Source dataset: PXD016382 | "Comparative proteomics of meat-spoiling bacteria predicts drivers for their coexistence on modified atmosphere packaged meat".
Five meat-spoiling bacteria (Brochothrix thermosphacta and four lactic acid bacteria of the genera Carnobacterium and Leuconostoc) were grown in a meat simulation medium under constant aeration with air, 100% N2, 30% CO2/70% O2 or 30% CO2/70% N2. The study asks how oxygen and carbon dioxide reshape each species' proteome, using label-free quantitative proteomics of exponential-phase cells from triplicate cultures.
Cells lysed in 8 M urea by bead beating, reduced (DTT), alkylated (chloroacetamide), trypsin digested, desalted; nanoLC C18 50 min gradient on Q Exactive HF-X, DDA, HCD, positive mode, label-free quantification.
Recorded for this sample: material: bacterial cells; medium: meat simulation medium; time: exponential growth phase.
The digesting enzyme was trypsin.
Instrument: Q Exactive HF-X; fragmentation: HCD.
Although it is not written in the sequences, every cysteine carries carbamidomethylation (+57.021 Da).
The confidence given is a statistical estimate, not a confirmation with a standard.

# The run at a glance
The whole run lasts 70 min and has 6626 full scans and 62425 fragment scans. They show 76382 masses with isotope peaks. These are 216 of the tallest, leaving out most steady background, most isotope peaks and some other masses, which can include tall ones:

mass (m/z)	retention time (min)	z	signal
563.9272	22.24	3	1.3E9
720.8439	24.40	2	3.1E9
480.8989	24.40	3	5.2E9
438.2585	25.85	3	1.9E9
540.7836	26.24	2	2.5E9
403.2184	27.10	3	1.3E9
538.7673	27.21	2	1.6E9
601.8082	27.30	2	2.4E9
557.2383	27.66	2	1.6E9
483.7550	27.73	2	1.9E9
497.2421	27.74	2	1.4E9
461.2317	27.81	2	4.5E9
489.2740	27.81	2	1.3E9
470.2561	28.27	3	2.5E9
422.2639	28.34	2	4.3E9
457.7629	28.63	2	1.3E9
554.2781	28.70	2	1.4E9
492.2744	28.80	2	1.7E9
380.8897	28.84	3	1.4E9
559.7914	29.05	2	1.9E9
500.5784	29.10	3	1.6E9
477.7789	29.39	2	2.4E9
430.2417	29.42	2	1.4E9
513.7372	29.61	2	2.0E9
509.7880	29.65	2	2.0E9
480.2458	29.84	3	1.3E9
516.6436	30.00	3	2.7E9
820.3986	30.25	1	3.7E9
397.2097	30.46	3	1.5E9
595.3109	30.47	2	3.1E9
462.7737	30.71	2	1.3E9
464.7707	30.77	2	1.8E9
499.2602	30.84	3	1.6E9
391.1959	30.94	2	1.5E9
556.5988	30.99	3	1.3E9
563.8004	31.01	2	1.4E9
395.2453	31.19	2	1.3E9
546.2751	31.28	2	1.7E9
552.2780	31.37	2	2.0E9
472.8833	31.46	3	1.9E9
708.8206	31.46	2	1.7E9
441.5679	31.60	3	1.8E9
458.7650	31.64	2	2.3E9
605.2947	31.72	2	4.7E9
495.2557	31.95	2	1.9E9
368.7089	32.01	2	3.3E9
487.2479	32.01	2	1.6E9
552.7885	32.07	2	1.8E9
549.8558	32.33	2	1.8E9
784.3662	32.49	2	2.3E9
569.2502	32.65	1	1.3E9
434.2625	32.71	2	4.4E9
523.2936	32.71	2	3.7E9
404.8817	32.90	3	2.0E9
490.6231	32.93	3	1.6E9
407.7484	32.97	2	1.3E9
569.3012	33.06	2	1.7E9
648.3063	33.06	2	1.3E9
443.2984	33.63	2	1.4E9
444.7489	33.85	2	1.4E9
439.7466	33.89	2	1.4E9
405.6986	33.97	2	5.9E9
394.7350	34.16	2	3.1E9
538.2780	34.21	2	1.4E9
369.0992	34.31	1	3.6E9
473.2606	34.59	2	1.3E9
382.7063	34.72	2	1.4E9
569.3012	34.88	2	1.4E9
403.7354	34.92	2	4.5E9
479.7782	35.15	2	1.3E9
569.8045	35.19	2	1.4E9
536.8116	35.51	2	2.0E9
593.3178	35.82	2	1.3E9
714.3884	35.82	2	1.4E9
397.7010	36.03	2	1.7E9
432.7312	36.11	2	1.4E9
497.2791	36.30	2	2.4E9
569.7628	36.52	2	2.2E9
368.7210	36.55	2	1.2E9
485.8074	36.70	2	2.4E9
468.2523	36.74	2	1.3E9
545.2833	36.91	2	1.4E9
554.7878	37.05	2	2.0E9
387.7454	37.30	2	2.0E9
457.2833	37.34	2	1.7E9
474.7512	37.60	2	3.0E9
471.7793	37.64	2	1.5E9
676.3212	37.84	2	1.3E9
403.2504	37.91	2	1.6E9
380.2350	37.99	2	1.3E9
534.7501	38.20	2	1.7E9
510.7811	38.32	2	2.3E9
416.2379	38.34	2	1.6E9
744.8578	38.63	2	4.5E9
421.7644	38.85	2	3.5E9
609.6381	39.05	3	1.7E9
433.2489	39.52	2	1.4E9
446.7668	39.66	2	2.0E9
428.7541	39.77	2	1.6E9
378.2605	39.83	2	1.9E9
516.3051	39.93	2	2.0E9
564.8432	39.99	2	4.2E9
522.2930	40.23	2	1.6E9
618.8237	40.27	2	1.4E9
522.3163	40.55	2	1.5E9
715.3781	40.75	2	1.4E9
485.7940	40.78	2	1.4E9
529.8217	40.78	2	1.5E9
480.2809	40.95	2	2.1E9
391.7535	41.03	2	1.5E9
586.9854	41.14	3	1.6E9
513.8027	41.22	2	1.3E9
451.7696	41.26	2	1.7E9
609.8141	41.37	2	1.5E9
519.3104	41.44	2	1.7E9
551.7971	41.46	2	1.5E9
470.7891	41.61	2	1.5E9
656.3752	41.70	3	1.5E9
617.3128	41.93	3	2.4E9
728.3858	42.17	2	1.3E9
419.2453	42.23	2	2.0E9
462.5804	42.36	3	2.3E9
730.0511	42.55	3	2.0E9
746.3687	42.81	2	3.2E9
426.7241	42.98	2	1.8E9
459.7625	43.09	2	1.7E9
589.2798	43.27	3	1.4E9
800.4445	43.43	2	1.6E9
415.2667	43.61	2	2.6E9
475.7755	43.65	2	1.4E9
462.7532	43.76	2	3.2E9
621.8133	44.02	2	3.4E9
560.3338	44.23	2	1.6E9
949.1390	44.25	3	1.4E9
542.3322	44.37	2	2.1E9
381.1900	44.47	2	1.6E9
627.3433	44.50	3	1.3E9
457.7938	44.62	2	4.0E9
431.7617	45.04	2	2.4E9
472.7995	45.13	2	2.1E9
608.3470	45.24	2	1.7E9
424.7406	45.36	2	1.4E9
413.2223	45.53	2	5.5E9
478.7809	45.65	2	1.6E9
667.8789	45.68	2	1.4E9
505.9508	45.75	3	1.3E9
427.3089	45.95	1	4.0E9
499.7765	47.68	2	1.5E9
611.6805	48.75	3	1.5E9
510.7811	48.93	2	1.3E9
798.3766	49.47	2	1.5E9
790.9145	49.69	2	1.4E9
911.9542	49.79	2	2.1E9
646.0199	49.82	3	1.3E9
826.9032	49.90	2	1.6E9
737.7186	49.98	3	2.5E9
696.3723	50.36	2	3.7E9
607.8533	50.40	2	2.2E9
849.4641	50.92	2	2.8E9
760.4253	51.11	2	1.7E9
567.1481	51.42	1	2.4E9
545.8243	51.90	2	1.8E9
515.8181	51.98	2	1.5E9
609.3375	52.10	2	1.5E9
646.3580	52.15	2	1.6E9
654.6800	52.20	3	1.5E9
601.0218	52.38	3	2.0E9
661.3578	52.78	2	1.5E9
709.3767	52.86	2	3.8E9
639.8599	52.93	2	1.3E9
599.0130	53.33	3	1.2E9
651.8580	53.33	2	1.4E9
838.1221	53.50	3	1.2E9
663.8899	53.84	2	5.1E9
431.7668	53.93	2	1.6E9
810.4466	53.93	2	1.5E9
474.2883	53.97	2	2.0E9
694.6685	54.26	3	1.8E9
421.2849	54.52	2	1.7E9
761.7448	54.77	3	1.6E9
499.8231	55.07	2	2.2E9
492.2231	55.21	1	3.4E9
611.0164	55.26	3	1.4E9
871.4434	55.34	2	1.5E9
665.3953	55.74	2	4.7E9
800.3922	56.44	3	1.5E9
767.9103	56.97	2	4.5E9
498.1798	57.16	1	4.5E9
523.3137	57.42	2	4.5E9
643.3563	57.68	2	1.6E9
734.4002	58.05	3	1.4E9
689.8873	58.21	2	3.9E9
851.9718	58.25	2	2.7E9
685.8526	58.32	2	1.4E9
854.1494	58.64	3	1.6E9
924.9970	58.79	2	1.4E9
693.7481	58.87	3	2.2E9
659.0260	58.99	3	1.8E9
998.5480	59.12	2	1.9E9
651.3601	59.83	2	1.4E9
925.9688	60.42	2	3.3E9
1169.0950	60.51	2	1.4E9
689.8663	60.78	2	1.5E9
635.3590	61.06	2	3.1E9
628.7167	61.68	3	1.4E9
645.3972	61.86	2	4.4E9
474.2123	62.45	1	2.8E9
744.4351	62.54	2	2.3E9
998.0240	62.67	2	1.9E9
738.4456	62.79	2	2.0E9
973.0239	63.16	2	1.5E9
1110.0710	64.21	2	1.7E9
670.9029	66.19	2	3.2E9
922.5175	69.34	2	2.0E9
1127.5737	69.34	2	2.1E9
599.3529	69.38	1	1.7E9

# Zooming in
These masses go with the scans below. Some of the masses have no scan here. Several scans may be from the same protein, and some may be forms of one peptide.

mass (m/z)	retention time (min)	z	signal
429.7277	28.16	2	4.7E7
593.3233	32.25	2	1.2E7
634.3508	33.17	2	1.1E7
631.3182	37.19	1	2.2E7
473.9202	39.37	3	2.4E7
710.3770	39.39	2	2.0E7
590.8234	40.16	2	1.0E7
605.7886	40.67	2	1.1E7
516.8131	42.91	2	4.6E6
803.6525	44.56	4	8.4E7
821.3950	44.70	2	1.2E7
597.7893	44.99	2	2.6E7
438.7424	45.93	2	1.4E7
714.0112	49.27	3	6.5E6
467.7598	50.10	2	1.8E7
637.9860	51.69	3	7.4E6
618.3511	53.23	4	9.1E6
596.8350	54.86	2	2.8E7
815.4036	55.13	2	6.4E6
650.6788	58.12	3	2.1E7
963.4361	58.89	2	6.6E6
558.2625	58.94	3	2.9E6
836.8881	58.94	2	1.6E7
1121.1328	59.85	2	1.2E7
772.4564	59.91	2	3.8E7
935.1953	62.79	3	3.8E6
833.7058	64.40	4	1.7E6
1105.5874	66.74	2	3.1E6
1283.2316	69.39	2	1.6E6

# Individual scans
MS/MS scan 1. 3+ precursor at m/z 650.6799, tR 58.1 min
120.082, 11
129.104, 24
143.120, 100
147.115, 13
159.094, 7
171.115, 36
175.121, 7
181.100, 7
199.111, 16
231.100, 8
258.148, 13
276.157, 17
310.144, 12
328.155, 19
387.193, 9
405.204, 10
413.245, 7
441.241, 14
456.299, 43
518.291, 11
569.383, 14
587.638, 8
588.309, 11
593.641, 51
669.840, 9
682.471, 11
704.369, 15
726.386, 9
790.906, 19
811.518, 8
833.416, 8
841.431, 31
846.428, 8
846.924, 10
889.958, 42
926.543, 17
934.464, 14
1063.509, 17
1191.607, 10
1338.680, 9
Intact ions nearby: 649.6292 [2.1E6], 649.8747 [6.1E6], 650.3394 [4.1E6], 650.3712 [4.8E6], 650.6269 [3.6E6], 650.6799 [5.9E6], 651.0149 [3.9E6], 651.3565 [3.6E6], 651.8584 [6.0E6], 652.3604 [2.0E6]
Shortlist:
1. GLPTEIFKETEWLEEK at M+1 (99%)
Fragment annotation: 120.082 [imm(F)] | 129.104 [y(1)-H2O] | 143.120 [a(2)] | 147.115 [y(1)] | 159.094 [imm(W)] | 171.115 [b(2)] | 181.100 [internal-PT-H2O] | 199.111 [internal-PT] | 231.100 [internal-TE] | 258.148 [y(2)-H2O] | 276.157 [y(2)] | 310.144 [internal-PTE-H2O] | 328.155 [internal-PTE] | 387.193 [y(3)-H2O] | 405.204 [y(3)] | 441.241 [internal-LPTE] | 518.291 [y(4)] | 588.309 [internal-PTEIF] | 593.641 [y(14)+++] | 669.840 [y(10)++] | 704.369 [y(5)] | 726.386 [y(11)++] | 790.906 [y(12)++] | 833.416 [y(6)] | 841.431 [y(13)++] | 889.958 [y(14)++] | 934.464 [y(7)] | 1063.509 [y(8)] | 1191.607 [y(9)] | 1338.680 [y(10)]

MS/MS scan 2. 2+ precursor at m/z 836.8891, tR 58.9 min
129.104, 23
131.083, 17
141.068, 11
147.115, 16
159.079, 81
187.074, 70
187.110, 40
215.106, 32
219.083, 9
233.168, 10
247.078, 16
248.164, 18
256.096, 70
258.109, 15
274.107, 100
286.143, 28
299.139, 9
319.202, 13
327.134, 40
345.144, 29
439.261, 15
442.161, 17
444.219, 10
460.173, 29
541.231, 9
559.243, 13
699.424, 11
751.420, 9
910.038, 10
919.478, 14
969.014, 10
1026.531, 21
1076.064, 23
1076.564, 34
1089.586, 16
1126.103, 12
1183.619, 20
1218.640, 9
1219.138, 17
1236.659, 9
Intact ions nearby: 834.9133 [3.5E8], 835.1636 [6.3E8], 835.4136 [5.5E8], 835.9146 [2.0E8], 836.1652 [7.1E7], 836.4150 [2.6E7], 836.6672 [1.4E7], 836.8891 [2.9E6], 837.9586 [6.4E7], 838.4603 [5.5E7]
Shortlist:
1. DMMEMFHQLYVTK (90%)
Fragment annotation: 147.115 [y(1)] | 219.083 [a(2)] | 247.078 [b(2)] | 248.164 [y(2)] | 751.420 [y(6)]

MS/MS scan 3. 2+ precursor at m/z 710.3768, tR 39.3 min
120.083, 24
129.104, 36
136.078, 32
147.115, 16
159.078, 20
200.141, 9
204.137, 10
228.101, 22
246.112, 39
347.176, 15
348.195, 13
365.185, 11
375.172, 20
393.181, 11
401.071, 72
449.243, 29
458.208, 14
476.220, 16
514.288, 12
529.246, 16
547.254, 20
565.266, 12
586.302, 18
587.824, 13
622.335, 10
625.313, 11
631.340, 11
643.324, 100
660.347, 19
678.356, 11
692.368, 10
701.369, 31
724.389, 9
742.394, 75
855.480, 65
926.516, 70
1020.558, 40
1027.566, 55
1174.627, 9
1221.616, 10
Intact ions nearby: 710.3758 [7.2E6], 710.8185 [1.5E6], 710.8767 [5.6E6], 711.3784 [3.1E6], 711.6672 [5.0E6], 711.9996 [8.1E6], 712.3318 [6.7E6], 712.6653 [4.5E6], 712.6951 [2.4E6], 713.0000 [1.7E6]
Shortlist:
1. TGSFTALVGHTGSGK (99%)
Fragment annotation: 120.083 [imm(F)] | 129.104 [y(1)-H2O] | 147.115 [y(1)] | 159.078 [b(2)] | 204.137 [y(2)] | 228.101 [b(3)-H2O] | 246.112 [b(3)] | 348.195 [y(4)] | 365.185 [a(4)] | 375.172 [b(4)-H2O] | 393.181 [b(4)] | 449.243 [y(5)] | 476.220 [b(5)-H2O] | 514.288 [y(11)++] | 547.254 [b(6)-H2O] | 565.266 [b(6)] | 586.302 [y(6)] | 587.824 [y(12)++] | 622.335 [y(13)-H2O++] | 625.313 [y(7)-H2O] | 631.340 [y(13)++] | 643.324 [y(7)] | 660.347 [b(7)-H2O] | 678.356 [b(7)] | 701.369 [parent-H2O++] | 724.389 [y(8)-H2O] | 742.394 [y(8)] | 855.480 [y(9)] | 926.516 [y(10)] | 1027.566 [y(11)] | 1174.627 [y(12)]

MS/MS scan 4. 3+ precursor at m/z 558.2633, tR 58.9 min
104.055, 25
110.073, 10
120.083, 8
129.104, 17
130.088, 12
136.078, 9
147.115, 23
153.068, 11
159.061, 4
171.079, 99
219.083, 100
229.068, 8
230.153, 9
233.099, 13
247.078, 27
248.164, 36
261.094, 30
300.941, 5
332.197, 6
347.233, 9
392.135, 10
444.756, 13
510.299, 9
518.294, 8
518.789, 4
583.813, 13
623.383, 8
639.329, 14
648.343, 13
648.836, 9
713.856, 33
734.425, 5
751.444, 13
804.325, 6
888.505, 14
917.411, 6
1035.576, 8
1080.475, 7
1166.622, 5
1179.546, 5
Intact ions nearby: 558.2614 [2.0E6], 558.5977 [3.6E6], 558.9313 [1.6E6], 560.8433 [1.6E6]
The same neutral mass as scan 2, at another charge and at about the same time. Recurring here: scan 2's b(2), y(1) and y(2).
Shortlist:
1. DMMEMFHQLYVTK (99%)
Fragment annotation: 104.055 [imm(M)] | 110.073 [imm(H)] | 120.083 [imm(F)] | 129.104 [y(1)-H2O] | 130.088 [y(1)-NH3] | 136.078 [imm(Y)] | 147.115 [y(1)] | 219.083 [a(2)] | 229.068 [b(2)-H2O] | 230.153 [y(2)-H2O] | 233.099 [internal-ME-CO] | 247.078 [b(2)] | 248.164 [y(2)] | 261.094 [internal-ME] | 347.233 [y(3)] | 392.135 [internal-MME] | 444.756 [y(7)++] | 510.299 [y(4)] | 518.294 [y(8)++] | 583.813 [y(9)++] | 623.383 [y(5)] | 639.329 [y(10)-H2O++] | 713.856 [y(11)++] | 734.425 [y(6)-NH3] | 751.444 [y(6)] | 888.505 [y(7)] | 1035.576 [y(8)] | 1166.622 [y(9)]

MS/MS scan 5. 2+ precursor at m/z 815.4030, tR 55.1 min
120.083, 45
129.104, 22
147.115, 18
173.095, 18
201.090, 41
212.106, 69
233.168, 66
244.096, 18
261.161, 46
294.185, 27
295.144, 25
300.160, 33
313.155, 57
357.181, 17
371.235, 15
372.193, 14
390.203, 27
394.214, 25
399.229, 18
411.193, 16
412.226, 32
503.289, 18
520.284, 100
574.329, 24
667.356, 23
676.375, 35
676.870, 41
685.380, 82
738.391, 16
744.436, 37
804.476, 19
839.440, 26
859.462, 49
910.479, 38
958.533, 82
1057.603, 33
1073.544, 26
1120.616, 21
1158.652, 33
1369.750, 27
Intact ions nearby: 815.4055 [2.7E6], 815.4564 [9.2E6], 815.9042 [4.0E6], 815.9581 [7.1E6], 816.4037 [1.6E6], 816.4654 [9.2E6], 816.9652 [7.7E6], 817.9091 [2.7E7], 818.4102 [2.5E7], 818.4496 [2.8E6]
Shortlist:
1. EALDQYATAFPEFK (99%)
Fragment annotation: 120.083 [imm(F)] | 129.104 [y(1)-H2O] | 147.115 [y(1)] | 173.095 [a(2)] | 201.090 [b(2)] | 294.185 [y(2)] | 300.160 [internal-ALD] | 357.181 [internal-LDQ] | 411.193 [b(4)-H2O] | 520.284 [y(4)] | 667.356 [y(5)] | 738.391 [y(6)] | 839.440 [y(7)] | 910.479 [y(8)] | 1073.544 [y(9)]
Likely also present: FLPNTVVDGLAIENK, charge 2, m/z 815.46; its peaks: 261.161 [y(2)] | 390.203 [y(3)] | 503.289 [y(4)] | 574.329 [y(5)] | 744.436 [y(7)] | 859.462 [y(8)] | 958.533 [y(9)] | 1057.603 [y(10)] | 1158.652 [y(11)] | 1369.750 [b(13)]

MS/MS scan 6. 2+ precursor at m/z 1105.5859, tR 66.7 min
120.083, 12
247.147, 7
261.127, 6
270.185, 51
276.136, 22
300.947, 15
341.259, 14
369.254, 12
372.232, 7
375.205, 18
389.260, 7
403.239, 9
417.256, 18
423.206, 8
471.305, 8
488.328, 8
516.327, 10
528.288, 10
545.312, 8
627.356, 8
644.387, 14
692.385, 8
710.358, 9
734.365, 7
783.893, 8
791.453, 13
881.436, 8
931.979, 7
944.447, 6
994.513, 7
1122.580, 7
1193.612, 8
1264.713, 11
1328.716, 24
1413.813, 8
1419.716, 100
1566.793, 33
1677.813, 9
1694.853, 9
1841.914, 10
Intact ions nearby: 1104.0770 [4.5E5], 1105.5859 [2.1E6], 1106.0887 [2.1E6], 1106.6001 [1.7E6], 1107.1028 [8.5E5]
Shortlist:
1. VGIVFQFPEAQLFEETVEK (99%)
Fragment annotation: 120.083 [imm(F)] | 247.147 [internal-VF] | 270.185 [b(3)] | 276.136 [internal-FQ] | 341.259 [a(4)] | 369.254 [b(4)] | 375.205 [internal-VFQ] | 417.256 [internal-GIVF] | 423.206 [internal-FQF] | 488.328 [a(5)] | 516.327 [b(5)] | 627.356 [b(6)-NH3] | 644.387 [b(6)] | 710.358 [y(12)++] | 734.365 [y(6)] | 783.893 [y(13)++] | 791.453 [b(7)] | 881.436 [y(7)] | 994.513 [y(8)] | 1122.580 [y(9)] | 1193.612 [y(10)] | 1419.716 [y(12)] | 1566.793 [y(13)] | 1677.813 [y(14)-NH3] | 1694.853 [y(14)] | 1841.914 [y(15)]

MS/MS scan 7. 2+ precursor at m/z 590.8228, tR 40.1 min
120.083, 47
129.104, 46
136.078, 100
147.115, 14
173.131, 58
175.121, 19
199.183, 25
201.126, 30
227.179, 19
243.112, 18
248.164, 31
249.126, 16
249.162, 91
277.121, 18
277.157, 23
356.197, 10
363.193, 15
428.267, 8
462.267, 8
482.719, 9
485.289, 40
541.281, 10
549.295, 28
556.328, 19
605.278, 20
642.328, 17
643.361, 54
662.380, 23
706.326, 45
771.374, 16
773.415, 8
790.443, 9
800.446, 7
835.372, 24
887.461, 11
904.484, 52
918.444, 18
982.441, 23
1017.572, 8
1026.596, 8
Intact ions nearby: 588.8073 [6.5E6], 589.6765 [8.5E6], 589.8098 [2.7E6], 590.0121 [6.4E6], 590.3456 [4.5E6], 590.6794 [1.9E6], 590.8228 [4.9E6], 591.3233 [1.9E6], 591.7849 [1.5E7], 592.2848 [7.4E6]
Shortlist:
1. YLNQLSVDTK (99%)
Fragment annotation: 129.104 [y(1)-H2O] | 136.078 [imm(Y)] | 147.115 [y(1)] | 243.112 [internal-NQ] | 248.164 [y(2)] | 249.162 [a(2)] | 277.157 [b(2)] | 356.197 [internal-LNQ] | 363.193 [y(3)] | 462.267 [y(4)] | 549.295 [y(5)] | 662.380 [y(6)] | 773.415 [y(7)-NH3] | 790.443 [y(7)] | 800.446 [b(7)-H2O] | 887.461 [y(8)-NH3] | 904.484 [y(8)] | 1017.572 [y(9)]
Likely also present: SLFETGEM[+15.9949]PR, charge 2, m/z 591.79; its peaks: 175.121 [y(1)] | 201.126 [b(2)] | 605.278 [y(5)] | 706.326 [y(6)] | 835.372 [y(7)] | 982.441 [y(8)]

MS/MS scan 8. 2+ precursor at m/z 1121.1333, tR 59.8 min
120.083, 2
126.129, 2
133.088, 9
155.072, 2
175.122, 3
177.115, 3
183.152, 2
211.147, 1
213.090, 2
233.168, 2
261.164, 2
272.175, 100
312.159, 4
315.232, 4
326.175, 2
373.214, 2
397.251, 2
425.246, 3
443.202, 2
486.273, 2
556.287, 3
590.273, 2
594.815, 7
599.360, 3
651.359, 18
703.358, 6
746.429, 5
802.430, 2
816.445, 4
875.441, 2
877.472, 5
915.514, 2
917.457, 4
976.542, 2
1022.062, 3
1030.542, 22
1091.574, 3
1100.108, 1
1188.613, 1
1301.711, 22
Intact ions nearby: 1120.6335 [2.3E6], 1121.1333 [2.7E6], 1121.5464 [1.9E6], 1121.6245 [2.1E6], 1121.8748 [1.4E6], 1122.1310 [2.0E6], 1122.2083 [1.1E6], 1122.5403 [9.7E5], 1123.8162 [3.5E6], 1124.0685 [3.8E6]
Shortlist: no peptide assigned

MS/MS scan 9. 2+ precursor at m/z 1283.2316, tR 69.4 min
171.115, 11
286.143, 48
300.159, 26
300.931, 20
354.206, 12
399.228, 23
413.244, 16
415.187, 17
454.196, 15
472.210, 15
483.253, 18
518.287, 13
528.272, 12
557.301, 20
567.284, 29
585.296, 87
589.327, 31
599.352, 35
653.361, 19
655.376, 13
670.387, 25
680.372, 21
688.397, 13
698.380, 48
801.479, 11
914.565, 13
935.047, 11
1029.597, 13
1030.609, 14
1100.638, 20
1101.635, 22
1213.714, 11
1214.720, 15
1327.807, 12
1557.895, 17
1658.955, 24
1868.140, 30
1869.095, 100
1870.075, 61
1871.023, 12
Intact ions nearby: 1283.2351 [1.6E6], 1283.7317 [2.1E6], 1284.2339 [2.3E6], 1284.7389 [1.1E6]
Shortlist:
1. GIDLGELPITTELLADLLVAEIEK (99%)
Fragment annotation: 171.115 [b(2)] | 286.143 [b(3)] | 300.159 [internal-LGE] | 399.228 [b(4)] | 413.244 [internal-LGEL] | 415.187 [internal-DLGE] | 518.287 [y(4)] | 557.301 [a(6)] | 567.284 [b(6)-H2O] | 585.296 [b(6)] | 589.327 [y(5)] | 655.376 [internal-PITTEL] | 670.387 [y(6)-H2O] | 680.372 [b(7)-H2O] | 688.397 [y(6)] | 698.380 [b(7)] | 801.479 [y(7)] | 914.565 [y(8)] | 1029.597 [y(9)] | 1030.609 [y(9) isotope] | 1100.638 [y(10)] | 1101.635 [y(10) isotope] | 1213.714 [y(11)] | 1214.720 [y(11) isotope]

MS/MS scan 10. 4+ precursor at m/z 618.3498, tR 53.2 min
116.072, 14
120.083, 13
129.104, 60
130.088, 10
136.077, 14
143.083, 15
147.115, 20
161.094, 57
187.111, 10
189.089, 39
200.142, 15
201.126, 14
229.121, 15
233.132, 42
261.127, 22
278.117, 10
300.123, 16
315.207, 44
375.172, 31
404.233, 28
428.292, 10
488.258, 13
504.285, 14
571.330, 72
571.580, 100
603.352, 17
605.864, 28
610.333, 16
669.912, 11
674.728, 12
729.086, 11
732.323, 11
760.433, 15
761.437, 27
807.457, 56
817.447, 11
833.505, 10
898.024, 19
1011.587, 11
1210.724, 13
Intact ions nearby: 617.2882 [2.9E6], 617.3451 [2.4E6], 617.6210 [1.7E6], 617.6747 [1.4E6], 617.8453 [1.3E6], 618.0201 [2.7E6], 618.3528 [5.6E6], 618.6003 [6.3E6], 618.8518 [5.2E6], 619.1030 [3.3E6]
Shortlist:
1. TSPYNIEDIVKPTVEEVKIPAK (90%)
Fragment annotation: 129.104 [y(1)-H2O] | 130.088 [y(1)-NH3] | 136.077 [imm(Y)] | 147.115 [y(1)] | 161.094 [a(2)] | 189.089 [b(2)] | 200.142 [y(2)-H2O] | 201.126 [y(2)-NH3] | 315.207 [y(3)] | 375.172 [internal-PYN] | 428.292 [y(4)] | 488.258 [internal-PYNI] | 571.330 [y(20)++++] | 571.580 [y(20)++++ isotope] | 605.864 [y(11)++] | 669.912 [y(12)++] | 674.728 [y(18)+++] | 729.086 [y(19)+++] | 761.437 [y(20)+++] | 833.505 [y(15)++] | 898.024 [y(16)++] | 1011.587 [y(18)++] | 1210.724 [y(11)]

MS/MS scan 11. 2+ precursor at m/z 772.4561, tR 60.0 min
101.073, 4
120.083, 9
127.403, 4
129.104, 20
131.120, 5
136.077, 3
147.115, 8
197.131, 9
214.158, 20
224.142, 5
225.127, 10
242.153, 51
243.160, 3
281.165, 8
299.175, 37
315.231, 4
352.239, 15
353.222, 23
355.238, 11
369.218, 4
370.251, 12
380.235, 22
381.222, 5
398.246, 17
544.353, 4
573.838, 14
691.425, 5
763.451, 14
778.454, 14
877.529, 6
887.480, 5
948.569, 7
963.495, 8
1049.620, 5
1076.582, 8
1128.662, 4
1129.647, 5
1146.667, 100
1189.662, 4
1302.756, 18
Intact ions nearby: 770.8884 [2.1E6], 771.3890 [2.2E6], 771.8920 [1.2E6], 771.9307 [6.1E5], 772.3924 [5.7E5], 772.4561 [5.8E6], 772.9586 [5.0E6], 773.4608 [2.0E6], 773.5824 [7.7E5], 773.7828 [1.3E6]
Shortlist:
1. QLGVPTAVSFGNLLK (99%)
Fragment annotation: 101.073 [a(1)] | 120.083 [imm(F)] | 129.104 [y(1)-H2O] | 147.115 [y(1)] | 197.131 [internal-VP] | 214.158 [a(2)] | 224.142 [b(2)-H2O] | 225.127 [b(2)-NH3] | 242.153 [b(2)] | 281.165 [b(3)-H2O] | 299.175 [b(3)] | 369.218 [internal-VPTA] | 370.251 [a(4)] | 380.235 [b(4)-H2O] | 381.222 [b(4)-NH3] | 398.246 [b(4)] | 544.353 [y(5)] | 573.838 [y(11)++] | 691.425 [y(6)] | 763.451 [parent-H2O++] | 778.454 [y(7)] | 877.529 [y(8)] | 948.569 [y(9)] | 1049.620 [y(10)] | 1128.662 [y(11)-H2O] | 1129.647 [y(11)-NH3] | 1146.667 [y(11)] | 1302.756 [y(13)]
Likely also present: LQLLIESQLEMVK, charge 2, m/z 772.45; its peaks: 355.238 [b(3)] | 963.495 [y(8)] | 1076.582 [y(9)] | 1189.662 [y(10)]

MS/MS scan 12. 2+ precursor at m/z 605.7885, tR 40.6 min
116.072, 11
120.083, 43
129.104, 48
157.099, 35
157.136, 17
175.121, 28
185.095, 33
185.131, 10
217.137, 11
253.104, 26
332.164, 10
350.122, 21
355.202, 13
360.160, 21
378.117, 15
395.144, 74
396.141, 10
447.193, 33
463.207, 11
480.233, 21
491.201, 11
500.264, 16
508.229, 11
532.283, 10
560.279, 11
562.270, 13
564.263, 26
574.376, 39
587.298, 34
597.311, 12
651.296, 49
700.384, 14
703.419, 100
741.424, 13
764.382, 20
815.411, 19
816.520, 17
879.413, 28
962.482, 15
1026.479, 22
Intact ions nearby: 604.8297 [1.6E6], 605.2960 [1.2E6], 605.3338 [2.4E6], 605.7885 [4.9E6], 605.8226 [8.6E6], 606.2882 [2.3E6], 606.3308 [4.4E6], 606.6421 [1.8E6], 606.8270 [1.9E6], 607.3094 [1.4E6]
Shortlist:
1. SPFDLSGGQM[+15.9949]R (99%)
Fragment annotation: 120.083 [imm(F)] | 157.099 [a(2)] | 175.121 [y(1)] | 185.095 [b(2)] | 332.164 [b(3)] | 360.160 [internal-PFD] | 447.193 [b(4)] | 500.264 [y(5)-CH4SO] | 532.283 [a(5)] | 560.279 [b(5)] | 562.270 [y(10)++] | 564.263 [y(5)] | 587.298 [y(6)-CH4SO] | 651.296 [y(6)] | 700.384 [y(7)-CH4SO] | 764.382 [y(7)] | 815.411 [y(8)-CH4SO] | 879.413 [y(8)] | 962.482 [y(9)-CH4SO] | 1026.479 [y(9)]

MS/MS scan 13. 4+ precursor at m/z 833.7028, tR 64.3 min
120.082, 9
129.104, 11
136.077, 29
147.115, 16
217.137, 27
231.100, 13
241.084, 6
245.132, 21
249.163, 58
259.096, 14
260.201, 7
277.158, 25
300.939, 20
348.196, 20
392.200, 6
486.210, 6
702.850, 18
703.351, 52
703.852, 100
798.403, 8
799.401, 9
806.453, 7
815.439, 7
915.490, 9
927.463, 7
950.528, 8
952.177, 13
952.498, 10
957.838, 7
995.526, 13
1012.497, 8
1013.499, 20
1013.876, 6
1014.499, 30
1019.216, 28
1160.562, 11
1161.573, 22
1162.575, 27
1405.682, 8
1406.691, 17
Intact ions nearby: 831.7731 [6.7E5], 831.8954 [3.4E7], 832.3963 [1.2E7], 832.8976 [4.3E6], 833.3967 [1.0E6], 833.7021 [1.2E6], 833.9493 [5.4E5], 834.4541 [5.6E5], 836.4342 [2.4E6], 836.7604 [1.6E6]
Shortlist:
1. YIALQEAAFNHSVVTIDDLEKEIASGSAVIK (60%)
Fragment annotation: 120.082 [imm(F)] | 129.104 [y(1)-H2O] | 136.077 [imm(Y)] | 147.115 [y(1)] | 249.163 [a(2)] | 260.201 [y(2)] | 277.158 [b(2)] | 348.196 [b(3)] | 957.838 [y(27)+++] | 1019.216 [y(29)+++]

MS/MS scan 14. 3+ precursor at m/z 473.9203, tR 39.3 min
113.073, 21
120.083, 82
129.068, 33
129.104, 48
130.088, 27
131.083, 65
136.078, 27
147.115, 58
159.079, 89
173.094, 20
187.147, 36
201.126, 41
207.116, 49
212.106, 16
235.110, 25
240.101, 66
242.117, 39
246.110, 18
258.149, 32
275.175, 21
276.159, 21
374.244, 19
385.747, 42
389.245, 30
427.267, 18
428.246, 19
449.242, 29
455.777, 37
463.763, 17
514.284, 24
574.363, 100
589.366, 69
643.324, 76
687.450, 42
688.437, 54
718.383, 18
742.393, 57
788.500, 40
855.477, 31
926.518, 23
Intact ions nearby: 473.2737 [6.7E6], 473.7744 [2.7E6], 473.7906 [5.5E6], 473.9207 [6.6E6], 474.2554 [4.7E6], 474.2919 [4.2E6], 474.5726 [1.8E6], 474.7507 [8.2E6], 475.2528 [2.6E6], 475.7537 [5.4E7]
Same neutral mass as scan 3, in a different charge state and at about the same time. Recurring here: scan 3's b(3), y(1), y(5), y(7), y(8), y(9), y(10) and y(11)++.
Shortlist:
1. TGSFTALVGHTGSGK (99%)
Fragment annotation: 120.083 [imm(F)] | 129.104 [y(1)-H2O] | 130.088 [y(1)-NH3] | 131.083 [a(2)] | 147.115 [y(1)] | 159.079 [b(2)] | 246.110 [b(3)] | 428.246 [y(9)++] | 449.242 [y(5)] | 463.763 [y(10)++] | 514.284 [y(11)++] | 643.324 [y(7)] | 742.393 [y(8)] | 855.477 [y(9)] | 926.518 [y(10)]

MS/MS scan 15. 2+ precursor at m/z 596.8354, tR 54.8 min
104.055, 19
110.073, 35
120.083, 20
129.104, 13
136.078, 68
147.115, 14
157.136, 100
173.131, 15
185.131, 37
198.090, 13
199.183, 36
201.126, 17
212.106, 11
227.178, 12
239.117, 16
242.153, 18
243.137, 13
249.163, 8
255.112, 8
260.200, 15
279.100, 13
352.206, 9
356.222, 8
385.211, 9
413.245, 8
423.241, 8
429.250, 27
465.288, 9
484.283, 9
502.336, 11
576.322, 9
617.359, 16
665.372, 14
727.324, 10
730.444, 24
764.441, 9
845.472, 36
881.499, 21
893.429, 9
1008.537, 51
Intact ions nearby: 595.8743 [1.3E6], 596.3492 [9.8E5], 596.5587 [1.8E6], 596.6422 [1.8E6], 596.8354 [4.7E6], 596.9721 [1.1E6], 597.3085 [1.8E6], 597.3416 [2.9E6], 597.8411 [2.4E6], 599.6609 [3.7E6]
Shortlist:
1. ALYDIDLEIK (99%)
Fragment annotation: 129.104 [y(1)-H2O] | 136.078 [imm(Y)] | 147.115 [y(1)] | 157.136 [a(2)] | 185.131 [b(2)] | 243.137 [internal-LE] | 260.200 [y(2)] | 279.100 [internal-YD] | 356.222 [internal-LEI] | 423.241 [y(7)++] | 617.359 [y(5)] | 730.444 [y(6)] | 845.472 [y(7)] | 1008.537 [y(8)]
Likely also present: TIHAIEVMGEMFPNAK, charge 3, m/z 596.64; its peaks: 429.250 [y(4)] | 576.322 [y(5)] | 665.372 [b(6)] | 764.441 [b(7)] | 893.429 [y(8)]

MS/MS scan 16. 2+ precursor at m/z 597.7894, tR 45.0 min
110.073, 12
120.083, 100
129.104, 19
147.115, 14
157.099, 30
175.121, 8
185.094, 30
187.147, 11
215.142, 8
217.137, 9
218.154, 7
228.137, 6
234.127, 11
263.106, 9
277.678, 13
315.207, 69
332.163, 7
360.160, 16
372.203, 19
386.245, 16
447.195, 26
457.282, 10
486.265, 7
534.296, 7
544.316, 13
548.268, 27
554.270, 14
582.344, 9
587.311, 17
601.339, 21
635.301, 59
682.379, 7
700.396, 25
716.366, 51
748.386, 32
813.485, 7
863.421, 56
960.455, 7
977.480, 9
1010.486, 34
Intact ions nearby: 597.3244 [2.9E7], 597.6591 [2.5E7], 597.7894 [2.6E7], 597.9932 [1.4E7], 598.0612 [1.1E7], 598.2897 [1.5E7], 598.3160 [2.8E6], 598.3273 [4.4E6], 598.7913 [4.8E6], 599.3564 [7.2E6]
Against scan 12, the neutral mass is about 16.00 Da lighter. Recurring here: scan 12's b(2), b(3), b(4) and y(1). Shifted by that mass: that scan's y(5) to 548.268, y(6) to 635.301, y(7) to 748.386, y(8) to 863.421, y(9) to 1010.486.
Shortlist:
1. SPFDLSGGQMR (99%)
Fragment annotation: 120.083 [imm(F)] | 157.099 [a(2)] | 175.121 [y(1)] | 185.094 [b(2)] | 263.106 [internal-FD] | 332.163 [b(3)] | 360.160 [internal-PFD] | 447.195 [b(4)] | 548.268 [y(5)] | 554.270 [y(10)++] | 635.301 [y(6)] | 748.386 [y(7)] | 863.421 [y(8)] | 1010.486 [y(9)]

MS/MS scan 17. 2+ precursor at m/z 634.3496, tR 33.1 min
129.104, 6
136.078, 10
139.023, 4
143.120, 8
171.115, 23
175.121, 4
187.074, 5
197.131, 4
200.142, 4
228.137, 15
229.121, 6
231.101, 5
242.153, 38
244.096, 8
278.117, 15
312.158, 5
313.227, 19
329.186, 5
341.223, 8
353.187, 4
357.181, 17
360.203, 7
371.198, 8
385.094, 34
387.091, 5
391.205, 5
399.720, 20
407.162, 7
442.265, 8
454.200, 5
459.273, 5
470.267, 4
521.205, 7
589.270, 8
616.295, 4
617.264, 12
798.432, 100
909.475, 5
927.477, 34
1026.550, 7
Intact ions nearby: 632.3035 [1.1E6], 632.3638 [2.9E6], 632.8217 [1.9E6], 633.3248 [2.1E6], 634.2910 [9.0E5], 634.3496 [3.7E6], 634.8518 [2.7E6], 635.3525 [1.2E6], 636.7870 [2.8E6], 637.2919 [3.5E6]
Shortlist:
1. LGAVEPNQVNAR (99%)
Fragment annotation: 143.120 [a(2)] | 171.115 [b(2)] | 175.121 [y(1)] | 200.142 [internal-QV-CO] | 228.137 [internal-QV] | 229.121 [internal-VE] | 242.153 [b(3)] | 313.227 [a(4)] | 341.223 [b(4)] | 357.181 [internal-GAVE] | 360.203 [y(3)] | 391.205 [y(7)-NH3++] | 399.720 [y(7)++] | 459.273 [y(4)] | 470.267 [b(5)] | 798.432 [y(7)] | 927.477 [y(8)] | 1026.550 [y(9)]

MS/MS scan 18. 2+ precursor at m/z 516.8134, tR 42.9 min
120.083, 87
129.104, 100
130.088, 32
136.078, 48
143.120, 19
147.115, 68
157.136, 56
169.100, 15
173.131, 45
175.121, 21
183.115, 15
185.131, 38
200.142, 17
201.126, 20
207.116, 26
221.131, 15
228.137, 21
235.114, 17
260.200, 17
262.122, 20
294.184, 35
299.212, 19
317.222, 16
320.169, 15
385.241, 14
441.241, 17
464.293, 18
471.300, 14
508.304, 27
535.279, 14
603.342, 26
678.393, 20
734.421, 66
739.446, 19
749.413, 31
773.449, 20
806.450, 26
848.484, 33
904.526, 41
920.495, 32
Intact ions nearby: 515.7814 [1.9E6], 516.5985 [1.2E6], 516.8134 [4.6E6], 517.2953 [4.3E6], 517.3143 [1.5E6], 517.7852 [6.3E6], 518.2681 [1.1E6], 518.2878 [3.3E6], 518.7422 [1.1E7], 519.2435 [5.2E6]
Shortlist:
1. KGLPTEIFK (99%)
Fragment annotation: 120.083 [imm(F)] | 129.104 [y(1)-H2O] | 130.088 [y(1)-NH3] | 147.115 [y(1)] | 169.100 [b(2)-NH3] | 294.184 [y(2)] | 299.212 [b(3)] | 441.241 [internal-LPTE] | 508.304 [parent-NH3++] | 734.421 [y(6)] | 739.446 [b(7)] | 904.526 [y(8)]

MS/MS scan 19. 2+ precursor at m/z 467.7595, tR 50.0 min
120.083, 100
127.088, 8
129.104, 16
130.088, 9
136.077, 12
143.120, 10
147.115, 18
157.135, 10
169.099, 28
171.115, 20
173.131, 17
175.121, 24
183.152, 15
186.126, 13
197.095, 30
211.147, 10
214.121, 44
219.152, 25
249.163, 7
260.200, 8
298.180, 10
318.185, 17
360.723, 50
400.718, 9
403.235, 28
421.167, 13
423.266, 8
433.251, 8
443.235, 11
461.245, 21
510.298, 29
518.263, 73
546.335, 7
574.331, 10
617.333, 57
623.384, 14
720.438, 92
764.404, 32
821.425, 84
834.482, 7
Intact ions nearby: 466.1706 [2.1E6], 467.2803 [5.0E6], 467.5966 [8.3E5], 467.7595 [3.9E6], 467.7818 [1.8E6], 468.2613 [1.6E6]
Shortlist:
1. LGFVDLDR (99%)
Fragment annotation: 120.083 [imm(F)] | 143.120 [a(2)] | 171.115 [b(2)] | 175.121 [y(1)] | 318.185 [b(3)] | 403.235 [y(3)] | 518.263 [y(4)] | 617.333 [y(5)] | 764.404 [y(6)] | 821.425 [y(7)]
Likely also present: VNPLSYIK, charge 2, m/z 467.28; its peaks: 147.115 [y(1)] | 214.121 [b(2)] | 260.200 [y(2)] | 423.266 [y(3)] | 510.298 [y(4)] | 623.384 [y(5)] | 720.438 [y(6)] | 834.482 [y(7)]

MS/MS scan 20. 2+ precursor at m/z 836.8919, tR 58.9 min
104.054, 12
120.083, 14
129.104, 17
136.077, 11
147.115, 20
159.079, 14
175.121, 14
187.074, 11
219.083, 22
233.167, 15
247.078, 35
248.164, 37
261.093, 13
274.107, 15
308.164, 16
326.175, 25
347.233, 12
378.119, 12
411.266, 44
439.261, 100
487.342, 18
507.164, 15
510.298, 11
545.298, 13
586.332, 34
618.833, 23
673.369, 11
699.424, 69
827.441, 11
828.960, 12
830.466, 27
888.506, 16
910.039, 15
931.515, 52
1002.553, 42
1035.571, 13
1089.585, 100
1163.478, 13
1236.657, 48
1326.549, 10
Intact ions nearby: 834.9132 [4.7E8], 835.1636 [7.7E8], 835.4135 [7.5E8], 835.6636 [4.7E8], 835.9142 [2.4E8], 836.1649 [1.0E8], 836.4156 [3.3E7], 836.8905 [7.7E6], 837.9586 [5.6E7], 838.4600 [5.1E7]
The same neutral mass as scan 4, in a different charge state and at about the same time. Shared peaks include that scan's b(2), y(1), y(2), y(3), y(4), y(7) and y(8).
Shortlist:
1. DMMEMFHQLYVTK (99%)
Fragment annotation: 104.054 [imm(M)] | 120.083 [imm(F)] | 129.104 [y(1)-H2O] | 136.077 [imm(Y)] | 147.115 [y(1)] | 219.083 [a(2)] | 247.078 [b(2)] | 248.164 [y(2)] | 347.233 [y(3)] | 378.119 [b(3)] | 507.164 [b(4)] | 510.298 [y(4)] | 888.506 [y(7)] | 1035.571 [y(8)] | 1163.478 [b(9)] | 1326.549 [b(10)]

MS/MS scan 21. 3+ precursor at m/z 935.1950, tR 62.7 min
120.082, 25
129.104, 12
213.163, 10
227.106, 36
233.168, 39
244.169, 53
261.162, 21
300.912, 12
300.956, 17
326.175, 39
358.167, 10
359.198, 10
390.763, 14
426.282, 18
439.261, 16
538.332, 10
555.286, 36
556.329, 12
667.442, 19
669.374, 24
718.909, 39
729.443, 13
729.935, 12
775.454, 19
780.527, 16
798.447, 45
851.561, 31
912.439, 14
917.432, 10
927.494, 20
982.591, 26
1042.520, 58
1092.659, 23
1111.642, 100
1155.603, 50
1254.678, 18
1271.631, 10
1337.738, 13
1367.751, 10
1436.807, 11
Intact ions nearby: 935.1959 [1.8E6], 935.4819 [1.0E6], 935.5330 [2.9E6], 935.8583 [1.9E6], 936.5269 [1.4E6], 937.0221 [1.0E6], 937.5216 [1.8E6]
Shortlist:
1. RVAIAGVLAMEPEVLVLDEPTAGLDPK (99%)
Fragment annotation: 120.082 [b(2)-NH3++] | 129.104 [y(1)-H2O] | 213.163 [internal-VL] | 227.106 [internal-EP] | 244.169 [y(2)] | 326.175 [internal-PEV] | 358.167 [internal-LDE] | 359.198 [y(3)] | 390.763 [b(8)++] | 426.282 [b(9)++] | 439.261 [internal-PEVL] | 538.332 [internal-PEVLV] | 555.286 [internal-PTAGLD] | 556.329 [b(11)++] | 669.374 [b(13)++] | 718.909 [b(14)++] | 775.454 [b(15)++] | 780.527 [b(8)] | 798.447 [y(8)] | 851.561 [b(9)] | 927.494 [y(9)] | 982.591 [b(10)] | 1042.520 [y(10)] | 1111.642 [b(11)] | 1155.603 [y(11)] | 1254.678 [y(12)] | 1337.738 [b(13)] | 1367.751 [y(13)] | 1436.807 [b(14)]

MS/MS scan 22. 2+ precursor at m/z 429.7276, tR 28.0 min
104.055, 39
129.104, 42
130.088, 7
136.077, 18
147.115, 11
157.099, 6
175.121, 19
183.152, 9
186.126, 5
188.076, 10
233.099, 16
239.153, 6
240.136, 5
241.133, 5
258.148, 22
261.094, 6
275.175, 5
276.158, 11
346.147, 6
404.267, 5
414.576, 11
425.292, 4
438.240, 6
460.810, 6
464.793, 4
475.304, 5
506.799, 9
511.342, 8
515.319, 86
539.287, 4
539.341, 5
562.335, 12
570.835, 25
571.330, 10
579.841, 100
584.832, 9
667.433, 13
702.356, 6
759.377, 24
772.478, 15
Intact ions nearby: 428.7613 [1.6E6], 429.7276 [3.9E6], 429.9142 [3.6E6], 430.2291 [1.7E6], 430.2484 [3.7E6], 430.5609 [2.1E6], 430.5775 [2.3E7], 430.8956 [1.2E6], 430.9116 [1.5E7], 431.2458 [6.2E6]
Shortlist:
1. VGYTYQK (99%)
Fragment annotation: 129.104 [a(2)] | 130.088 [y(1)-NH3] | 136.077 [imm(Y)] | 147.115 [y(1)] | 157.099 [b(2)] | 258.148 [y(2)-NH3] | 275.175 [y(2)] | 438.240 [y(3)] | 539.287 [y(4)] | 702.356 [y(5)] | 759.377 [y(6)]

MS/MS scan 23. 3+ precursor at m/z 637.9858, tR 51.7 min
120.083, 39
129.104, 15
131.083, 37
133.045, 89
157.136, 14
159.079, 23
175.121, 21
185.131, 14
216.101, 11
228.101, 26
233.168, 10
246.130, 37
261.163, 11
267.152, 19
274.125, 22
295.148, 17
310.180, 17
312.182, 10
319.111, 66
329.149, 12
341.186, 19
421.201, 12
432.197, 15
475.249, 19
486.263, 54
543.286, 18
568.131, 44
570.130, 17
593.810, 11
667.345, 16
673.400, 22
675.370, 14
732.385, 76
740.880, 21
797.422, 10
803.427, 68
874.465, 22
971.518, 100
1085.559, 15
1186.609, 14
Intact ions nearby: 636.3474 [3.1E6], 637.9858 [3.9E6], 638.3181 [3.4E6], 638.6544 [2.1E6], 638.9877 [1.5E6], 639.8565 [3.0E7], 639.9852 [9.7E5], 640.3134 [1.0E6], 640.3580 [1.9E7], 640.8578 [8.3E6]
Shortlist:
1. SACLFFTNPAAGSIYHR (99%)
Fragment annotation: 120.083 [imm(F)] | 131.083 [a(2)] | 133.045 [imm(C(cam))] | 159.079 [b(2)] | 175.121 [y(1)] | 216.101 [internal-TN] | 233.168 [internal-LF-CO] | 246.130 [internal-CL-CO] | 261.163 [internal-LF] | 267.152 [internal-FF-CO] | 274.125 [internal-CL] | 295.148 [internal-FF] | 312.182 [y(2)] | 319.111 [b(3)] | 432.197 [b(4)] | 475.249 [y(3)] | 486.263 [y(9)++] | 543.286 [y(10)++] | 593.810 [y(11)++] | 667.345 [y(12)++] | 675.370 [y(5)] | 732.385 [y(6)] | 740.880 [y(13)++] | 797.422 [y(14)++] | 803.427 [y(7)] | 874.465 [y(8)] | 971.518 [y(9)] | 1085.559 [y(10)] | 1186.609 [y(11)]

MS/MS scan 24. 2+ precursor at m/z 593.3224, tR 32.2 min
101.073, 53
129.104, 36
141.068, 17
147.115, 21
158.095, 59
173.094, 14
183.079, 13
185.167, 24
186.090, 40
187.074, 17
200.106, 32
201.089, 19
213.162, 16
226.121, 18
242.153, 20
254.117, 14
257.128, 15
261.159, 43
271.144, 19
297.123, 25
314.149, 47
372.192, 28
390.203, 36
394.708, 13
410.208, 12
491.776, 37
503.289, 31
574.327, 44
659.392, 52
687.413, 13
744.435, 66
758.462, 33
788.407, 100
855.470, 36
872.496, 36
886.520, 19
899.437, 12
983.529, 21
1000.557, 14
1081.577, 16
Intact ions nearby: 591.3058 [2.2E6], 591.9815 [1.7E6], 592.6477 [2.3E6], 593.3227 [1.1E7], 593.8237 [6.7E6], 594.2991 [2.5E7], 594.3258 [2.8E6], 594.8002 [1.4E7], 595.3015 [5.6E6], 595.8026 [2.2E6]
Shortlist:
1. NAQQGLAIENK (99%)
Fragment annotation: 101.073 [imm(Q)] | 129.104 [y(1)-H2O] | 147.115 [y(1)] | 158.095 [a(2)] | 186.090 [b(2)] | 200.106 [internal-AQ] | 242.153 [internal-GLA] | 257.128 [internal-QQ] | 261.159 [y(2)] | 297.123 [b(3)-NH3] | 314.149 [b(3)] | 372.192 [y(3)-H2O] | 390.203 [y(3)] | 491.776 [y(9)-H2O++] | 503.289 [y(4)] | 574.327 [y(5)] | 687.413 [y(6)] | 744.435 [y(7)] | 855.470 [y(8)-NH3] | 872.496 [y(8)] | 983.529 [y(9)-NH3] | 1000.557 [y(9)]

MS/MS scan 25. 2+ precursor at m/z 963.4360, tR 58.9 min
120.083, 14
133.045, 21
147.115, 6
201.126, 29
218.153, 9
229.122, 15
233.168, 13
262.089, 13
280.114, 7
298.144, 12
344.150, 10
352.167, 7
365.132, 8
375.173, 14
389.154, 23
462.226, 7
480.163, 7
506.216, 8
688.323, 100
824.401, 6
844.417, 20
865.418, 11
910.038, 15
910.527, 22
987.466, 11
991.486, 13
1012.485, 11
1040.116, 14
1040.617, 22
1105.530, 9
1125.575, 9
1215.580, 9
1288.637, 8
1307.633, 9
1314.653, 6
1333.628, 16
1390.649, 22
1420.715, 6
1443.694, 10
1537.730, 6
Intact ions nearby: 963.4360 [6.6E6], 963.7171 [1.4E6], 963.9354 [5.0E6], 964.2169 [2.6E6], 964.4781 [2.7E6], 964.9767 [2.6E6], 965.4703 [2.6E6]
Shortlist:
1. DICFGPMNFGVPEEDAK (99%)
Fragment annotation: 120.083 [imm(F)] | 133.045 [imm(C(cam))] | 147.115 [y(1)] | 201.126 [a(2)] | 218.153 [y(2)] | 229.122 [b(2)] | 365.132 [internal-CFG] | 389.154 [b(3)] | 462.226 [y(4)] | 688.323 [y(6)] | 844.417 [y(8)] | 991.486 [y(9)] | 1105.530 [y(10)] | 1333.628 [y(12)] | 1390.649 [y(13)] | 1537.730 [y(14)]
Likely also present: GNPTIEVEVYTESGAFGR, charge 2, m/z 963.48; its peaks: 824.401 [y(8)] | 987.466 [y(9)] | 1215.580 [y(11)] | 1314.653 [y(12)] | 1443.694 [y(13)]

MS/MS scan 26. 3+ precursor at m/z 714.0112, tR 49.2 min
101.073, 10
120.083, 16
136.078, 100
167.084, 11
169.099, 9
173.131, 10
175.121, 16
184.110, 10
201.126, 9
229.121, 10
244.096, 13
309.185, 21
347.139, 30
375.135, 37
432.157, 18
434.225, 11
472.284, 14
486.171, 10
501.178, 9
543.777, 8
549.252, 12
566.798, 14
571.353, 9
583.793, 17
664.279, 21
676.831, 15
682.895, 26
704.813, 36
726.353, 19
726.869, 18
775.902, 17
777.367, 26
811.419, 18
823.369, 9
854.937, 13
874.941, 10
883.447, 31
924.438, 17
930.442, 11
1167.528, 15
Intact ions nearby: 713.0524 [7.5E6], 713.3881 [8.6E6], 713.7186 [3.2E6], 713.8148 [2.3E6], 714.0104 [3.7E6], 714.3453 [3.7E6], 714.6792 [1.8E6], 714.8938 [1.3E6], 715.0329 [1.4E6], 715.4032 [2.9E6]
Shortlist:
1. GN[-17.0265]GYGSAVVTSLVEHCHNQK (35%)
Fragment annotation: 101.073 [imm(Q)] | 136.078 [imm(Y)] | 347.139 [a(4)] | 375.135 [b(4)] | 432.157 [b(5)] | 501.178 [b(6)-H2O] | 676.831 [y(11)++] | 775.902 [y(13)++] | 811.419 [y(14)++] | 823.369 [y(6)] | 854.937 [y(15)++] | 874.941 [y(16)-NH3++] | 883.447 [y(16)++]

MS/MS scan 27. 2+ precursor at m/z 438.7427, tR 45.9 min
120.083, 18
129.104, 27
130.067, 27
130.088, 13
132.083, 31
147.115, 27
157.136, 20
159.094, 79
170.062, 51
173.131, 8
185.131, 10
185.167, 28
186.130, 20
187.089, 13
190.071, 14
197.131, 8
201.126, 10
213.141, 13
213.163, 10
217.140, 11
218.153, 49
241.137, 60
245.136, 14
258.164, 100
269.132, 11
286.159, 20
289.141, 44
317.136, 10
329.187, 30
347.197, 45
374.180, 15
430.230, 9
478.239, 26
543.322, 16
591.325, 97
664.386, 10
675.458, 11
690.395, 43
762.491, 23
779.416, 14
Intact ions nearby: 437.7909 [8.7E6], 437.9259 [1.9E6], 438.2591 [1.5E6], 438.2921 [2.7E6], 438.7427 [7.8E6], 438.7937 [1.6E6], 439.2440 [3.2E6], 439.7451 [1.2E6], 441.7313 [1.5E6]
Shortlist:
1. WVLMQ[+0.9840]AK (99%)
Fragment annotation: 129.104 [y(1)-H2O] | 130.088 [y(1)-NH3] | 147.115 [y(1)] | 159.094 [imm(W)] | 185.167 [internal-VL-CO] | 201.126 [y(2)-NH3] | 213.163 [internal-VL] | 217.140 [internal-LM-CO] | 218.153 [y(2)] | 245.136 [internal-LM] | 258.164 [a(2)] | 286.159 [b(2)] | 329.187 [y(3)-H2O] | 347.197 [y(3)] | 374.180 [internal-LMQ[+0.9840]] | 430.230 [parent-NH3++] | 478.239 [y(4)] | 591.325 [y(5)] | 690.395 [y(6)]

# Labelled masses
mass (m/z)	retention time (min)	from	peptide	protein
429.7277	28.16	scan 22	VGYTYQK	Energy-coupling factor transporter ATP-binding protein EcfA2 (A0AAW9JVX3)
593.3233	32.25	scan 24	NAQQGLAIENK	DUF916 and DUF3324 domain-containing protein (A0AAW9K4E7)
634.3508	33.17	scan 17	LGAVEPNQVNAR	DUF916 and DUF3324 domain-containing protein (A0AAW9K4E7)
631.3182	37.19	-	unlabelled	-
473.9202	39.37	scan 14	TGSFTALVGHTGSGK	Energy-coupling factor transporter ATP-binding protein EcfA2 (A0AAW9JVX3)
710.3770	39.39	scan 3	TGSFTALVGHTGSGK	Energy-coupling factor transporter ATP-binding protein EcfA2 (A0AAW9JVX3)
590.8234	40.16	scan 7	YLNQLSVDTK	DUF916 and DUF3324 domain-containing protein (A0AAW9K4E7)
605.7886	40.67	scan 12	SPFDLSGGQM[+15.9949]R	Energy-coupling factor transporter ATP-binding protein EcfA2 (A0AAW9JVX3)
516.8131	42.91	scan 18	KGLPTEIFK	Energy-coupling factor transporter ATP-binding protein EcfA2 (A0AAW9JVX3)
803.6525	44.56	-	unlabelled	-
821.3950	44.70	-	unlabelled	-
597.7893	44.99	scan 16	SPFDLSGGQMR	Energy-coupling factor transporter ATP-binding protein EcfA2 (A0AAW9JVX3)
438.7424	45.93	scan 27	WVLMQ[+0.9840]AK	GNAT family N-acetyltransferase (A0AAW9JTX9)
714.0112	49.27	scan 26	GN[-17.0265]GYGSAVVTSLVEHCHNQK (only a guess)	GNAT family N-acetyltransferase (A0AAW9JTX9), if the peptide is right
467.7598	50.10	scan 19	LGFVDLDR	GNAT family N-acetyltransferase (A0AAW9JTX9)
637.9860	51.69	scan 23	SACLFFTNPAAGSIYHR	GNAT family N-acetyltransferase (A0AAW9JTX9)
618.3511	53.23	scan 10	TSPYNIEDIVKPTVEEVKIPAK	DUF916 and DUF3324 domain-containing protein (A0AAW9K4E7)
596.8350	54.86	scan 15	ALYDIDLEIK	Energy-coupling factor transporter ATP-binding protein EcfA2 (A0AAW9JVX3)
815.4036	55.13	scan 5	EALDQYATAFPEFK	GNAT family N-acetyltransferase (A0AAW9JTX9)
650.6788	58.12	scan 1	GLPTEIFKETEWLEEK at M+1	Energy-coupling factor transporter ATP-binding protein EcfA2 (A0AAW9JVX3)
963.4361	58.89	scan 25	DICFGPMNFGVPEEDAK	Energy-coupling factor transporter ATP-binding protein EcfA2 (A0AAW9JVX3)
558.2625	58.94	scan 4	DMMEMFHQLYVTK	Energy-coupling factor transporter ATP-binding protein EcfA2 (A0AAW9JVX3)
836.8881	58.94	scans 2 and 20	DMMEMFHQLYVTK	Energy-coupling factor transporter ATP-binding protein EcfA2 (A0AAW9JVX3)
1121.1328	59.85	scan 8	unlabelled	-
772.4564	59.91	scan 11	QLGVPTAVSFGNLLK	Energy-coupling factor transporter ATP-binding protein EcfA2 (A0AAW9JVX3)
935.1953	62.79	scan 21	RVAIAGVLAMEPEVLVLDEPTAGLDPK	Energy-coupling factor transporter ATP-binding protein EcfA2 (A0AAW9JVX3)
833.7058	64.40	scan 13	YIALQEAAFNHSVVTIDDLEKEIASGSAVIK (uncertain)	GNAT family N-acetyltransferase (A0AAW9JTX9), if the peptide is right
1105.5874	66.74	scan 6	VGIVFQFPEAQLFEETVEK	Energy-coupling factor transporter ATP-binding protein EcfA2 (A0AAW9JVX3)
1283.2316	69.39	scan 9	GIDLGELPITTELLADLLVAEIEK	Energy-coupling factor transporter ATP-binding protein EcfA2 (A0AAW9JVX3)

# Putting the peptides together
- Scans 1, 2, 3, 4, 6, 9, 11, 12, 14, 15, 16, 18, 20, 21, 22 and 25: 12 peptides of Energy-coupling factor transporter ATP-binding protein EcfA2 (RAK27_12345, A0AAW9JVX3). These scans cover residues 8-14, 22-46, 87-122, 142-179, 183-195, 227-258 and 262-285 of its 293 residues.
- Scans 5, 19, 23 and 27: 4 peptides of GNAT family N-acetyltransferase (RAK27_09925, A0AAW9JTX9). These scans cover residues 96-109 and 229-260 of its 260 residues. Scans 13 and 26 may belong here too.
- Scans 7, 10, 17 and 24: 4 peptides of DUF916 and DUF3324 domain-containing protein (RAK27_13210, A0AAW9K4E7). These scans cover residues 103-124, 163-173, 195-206 and 220-229 of its 368 residues.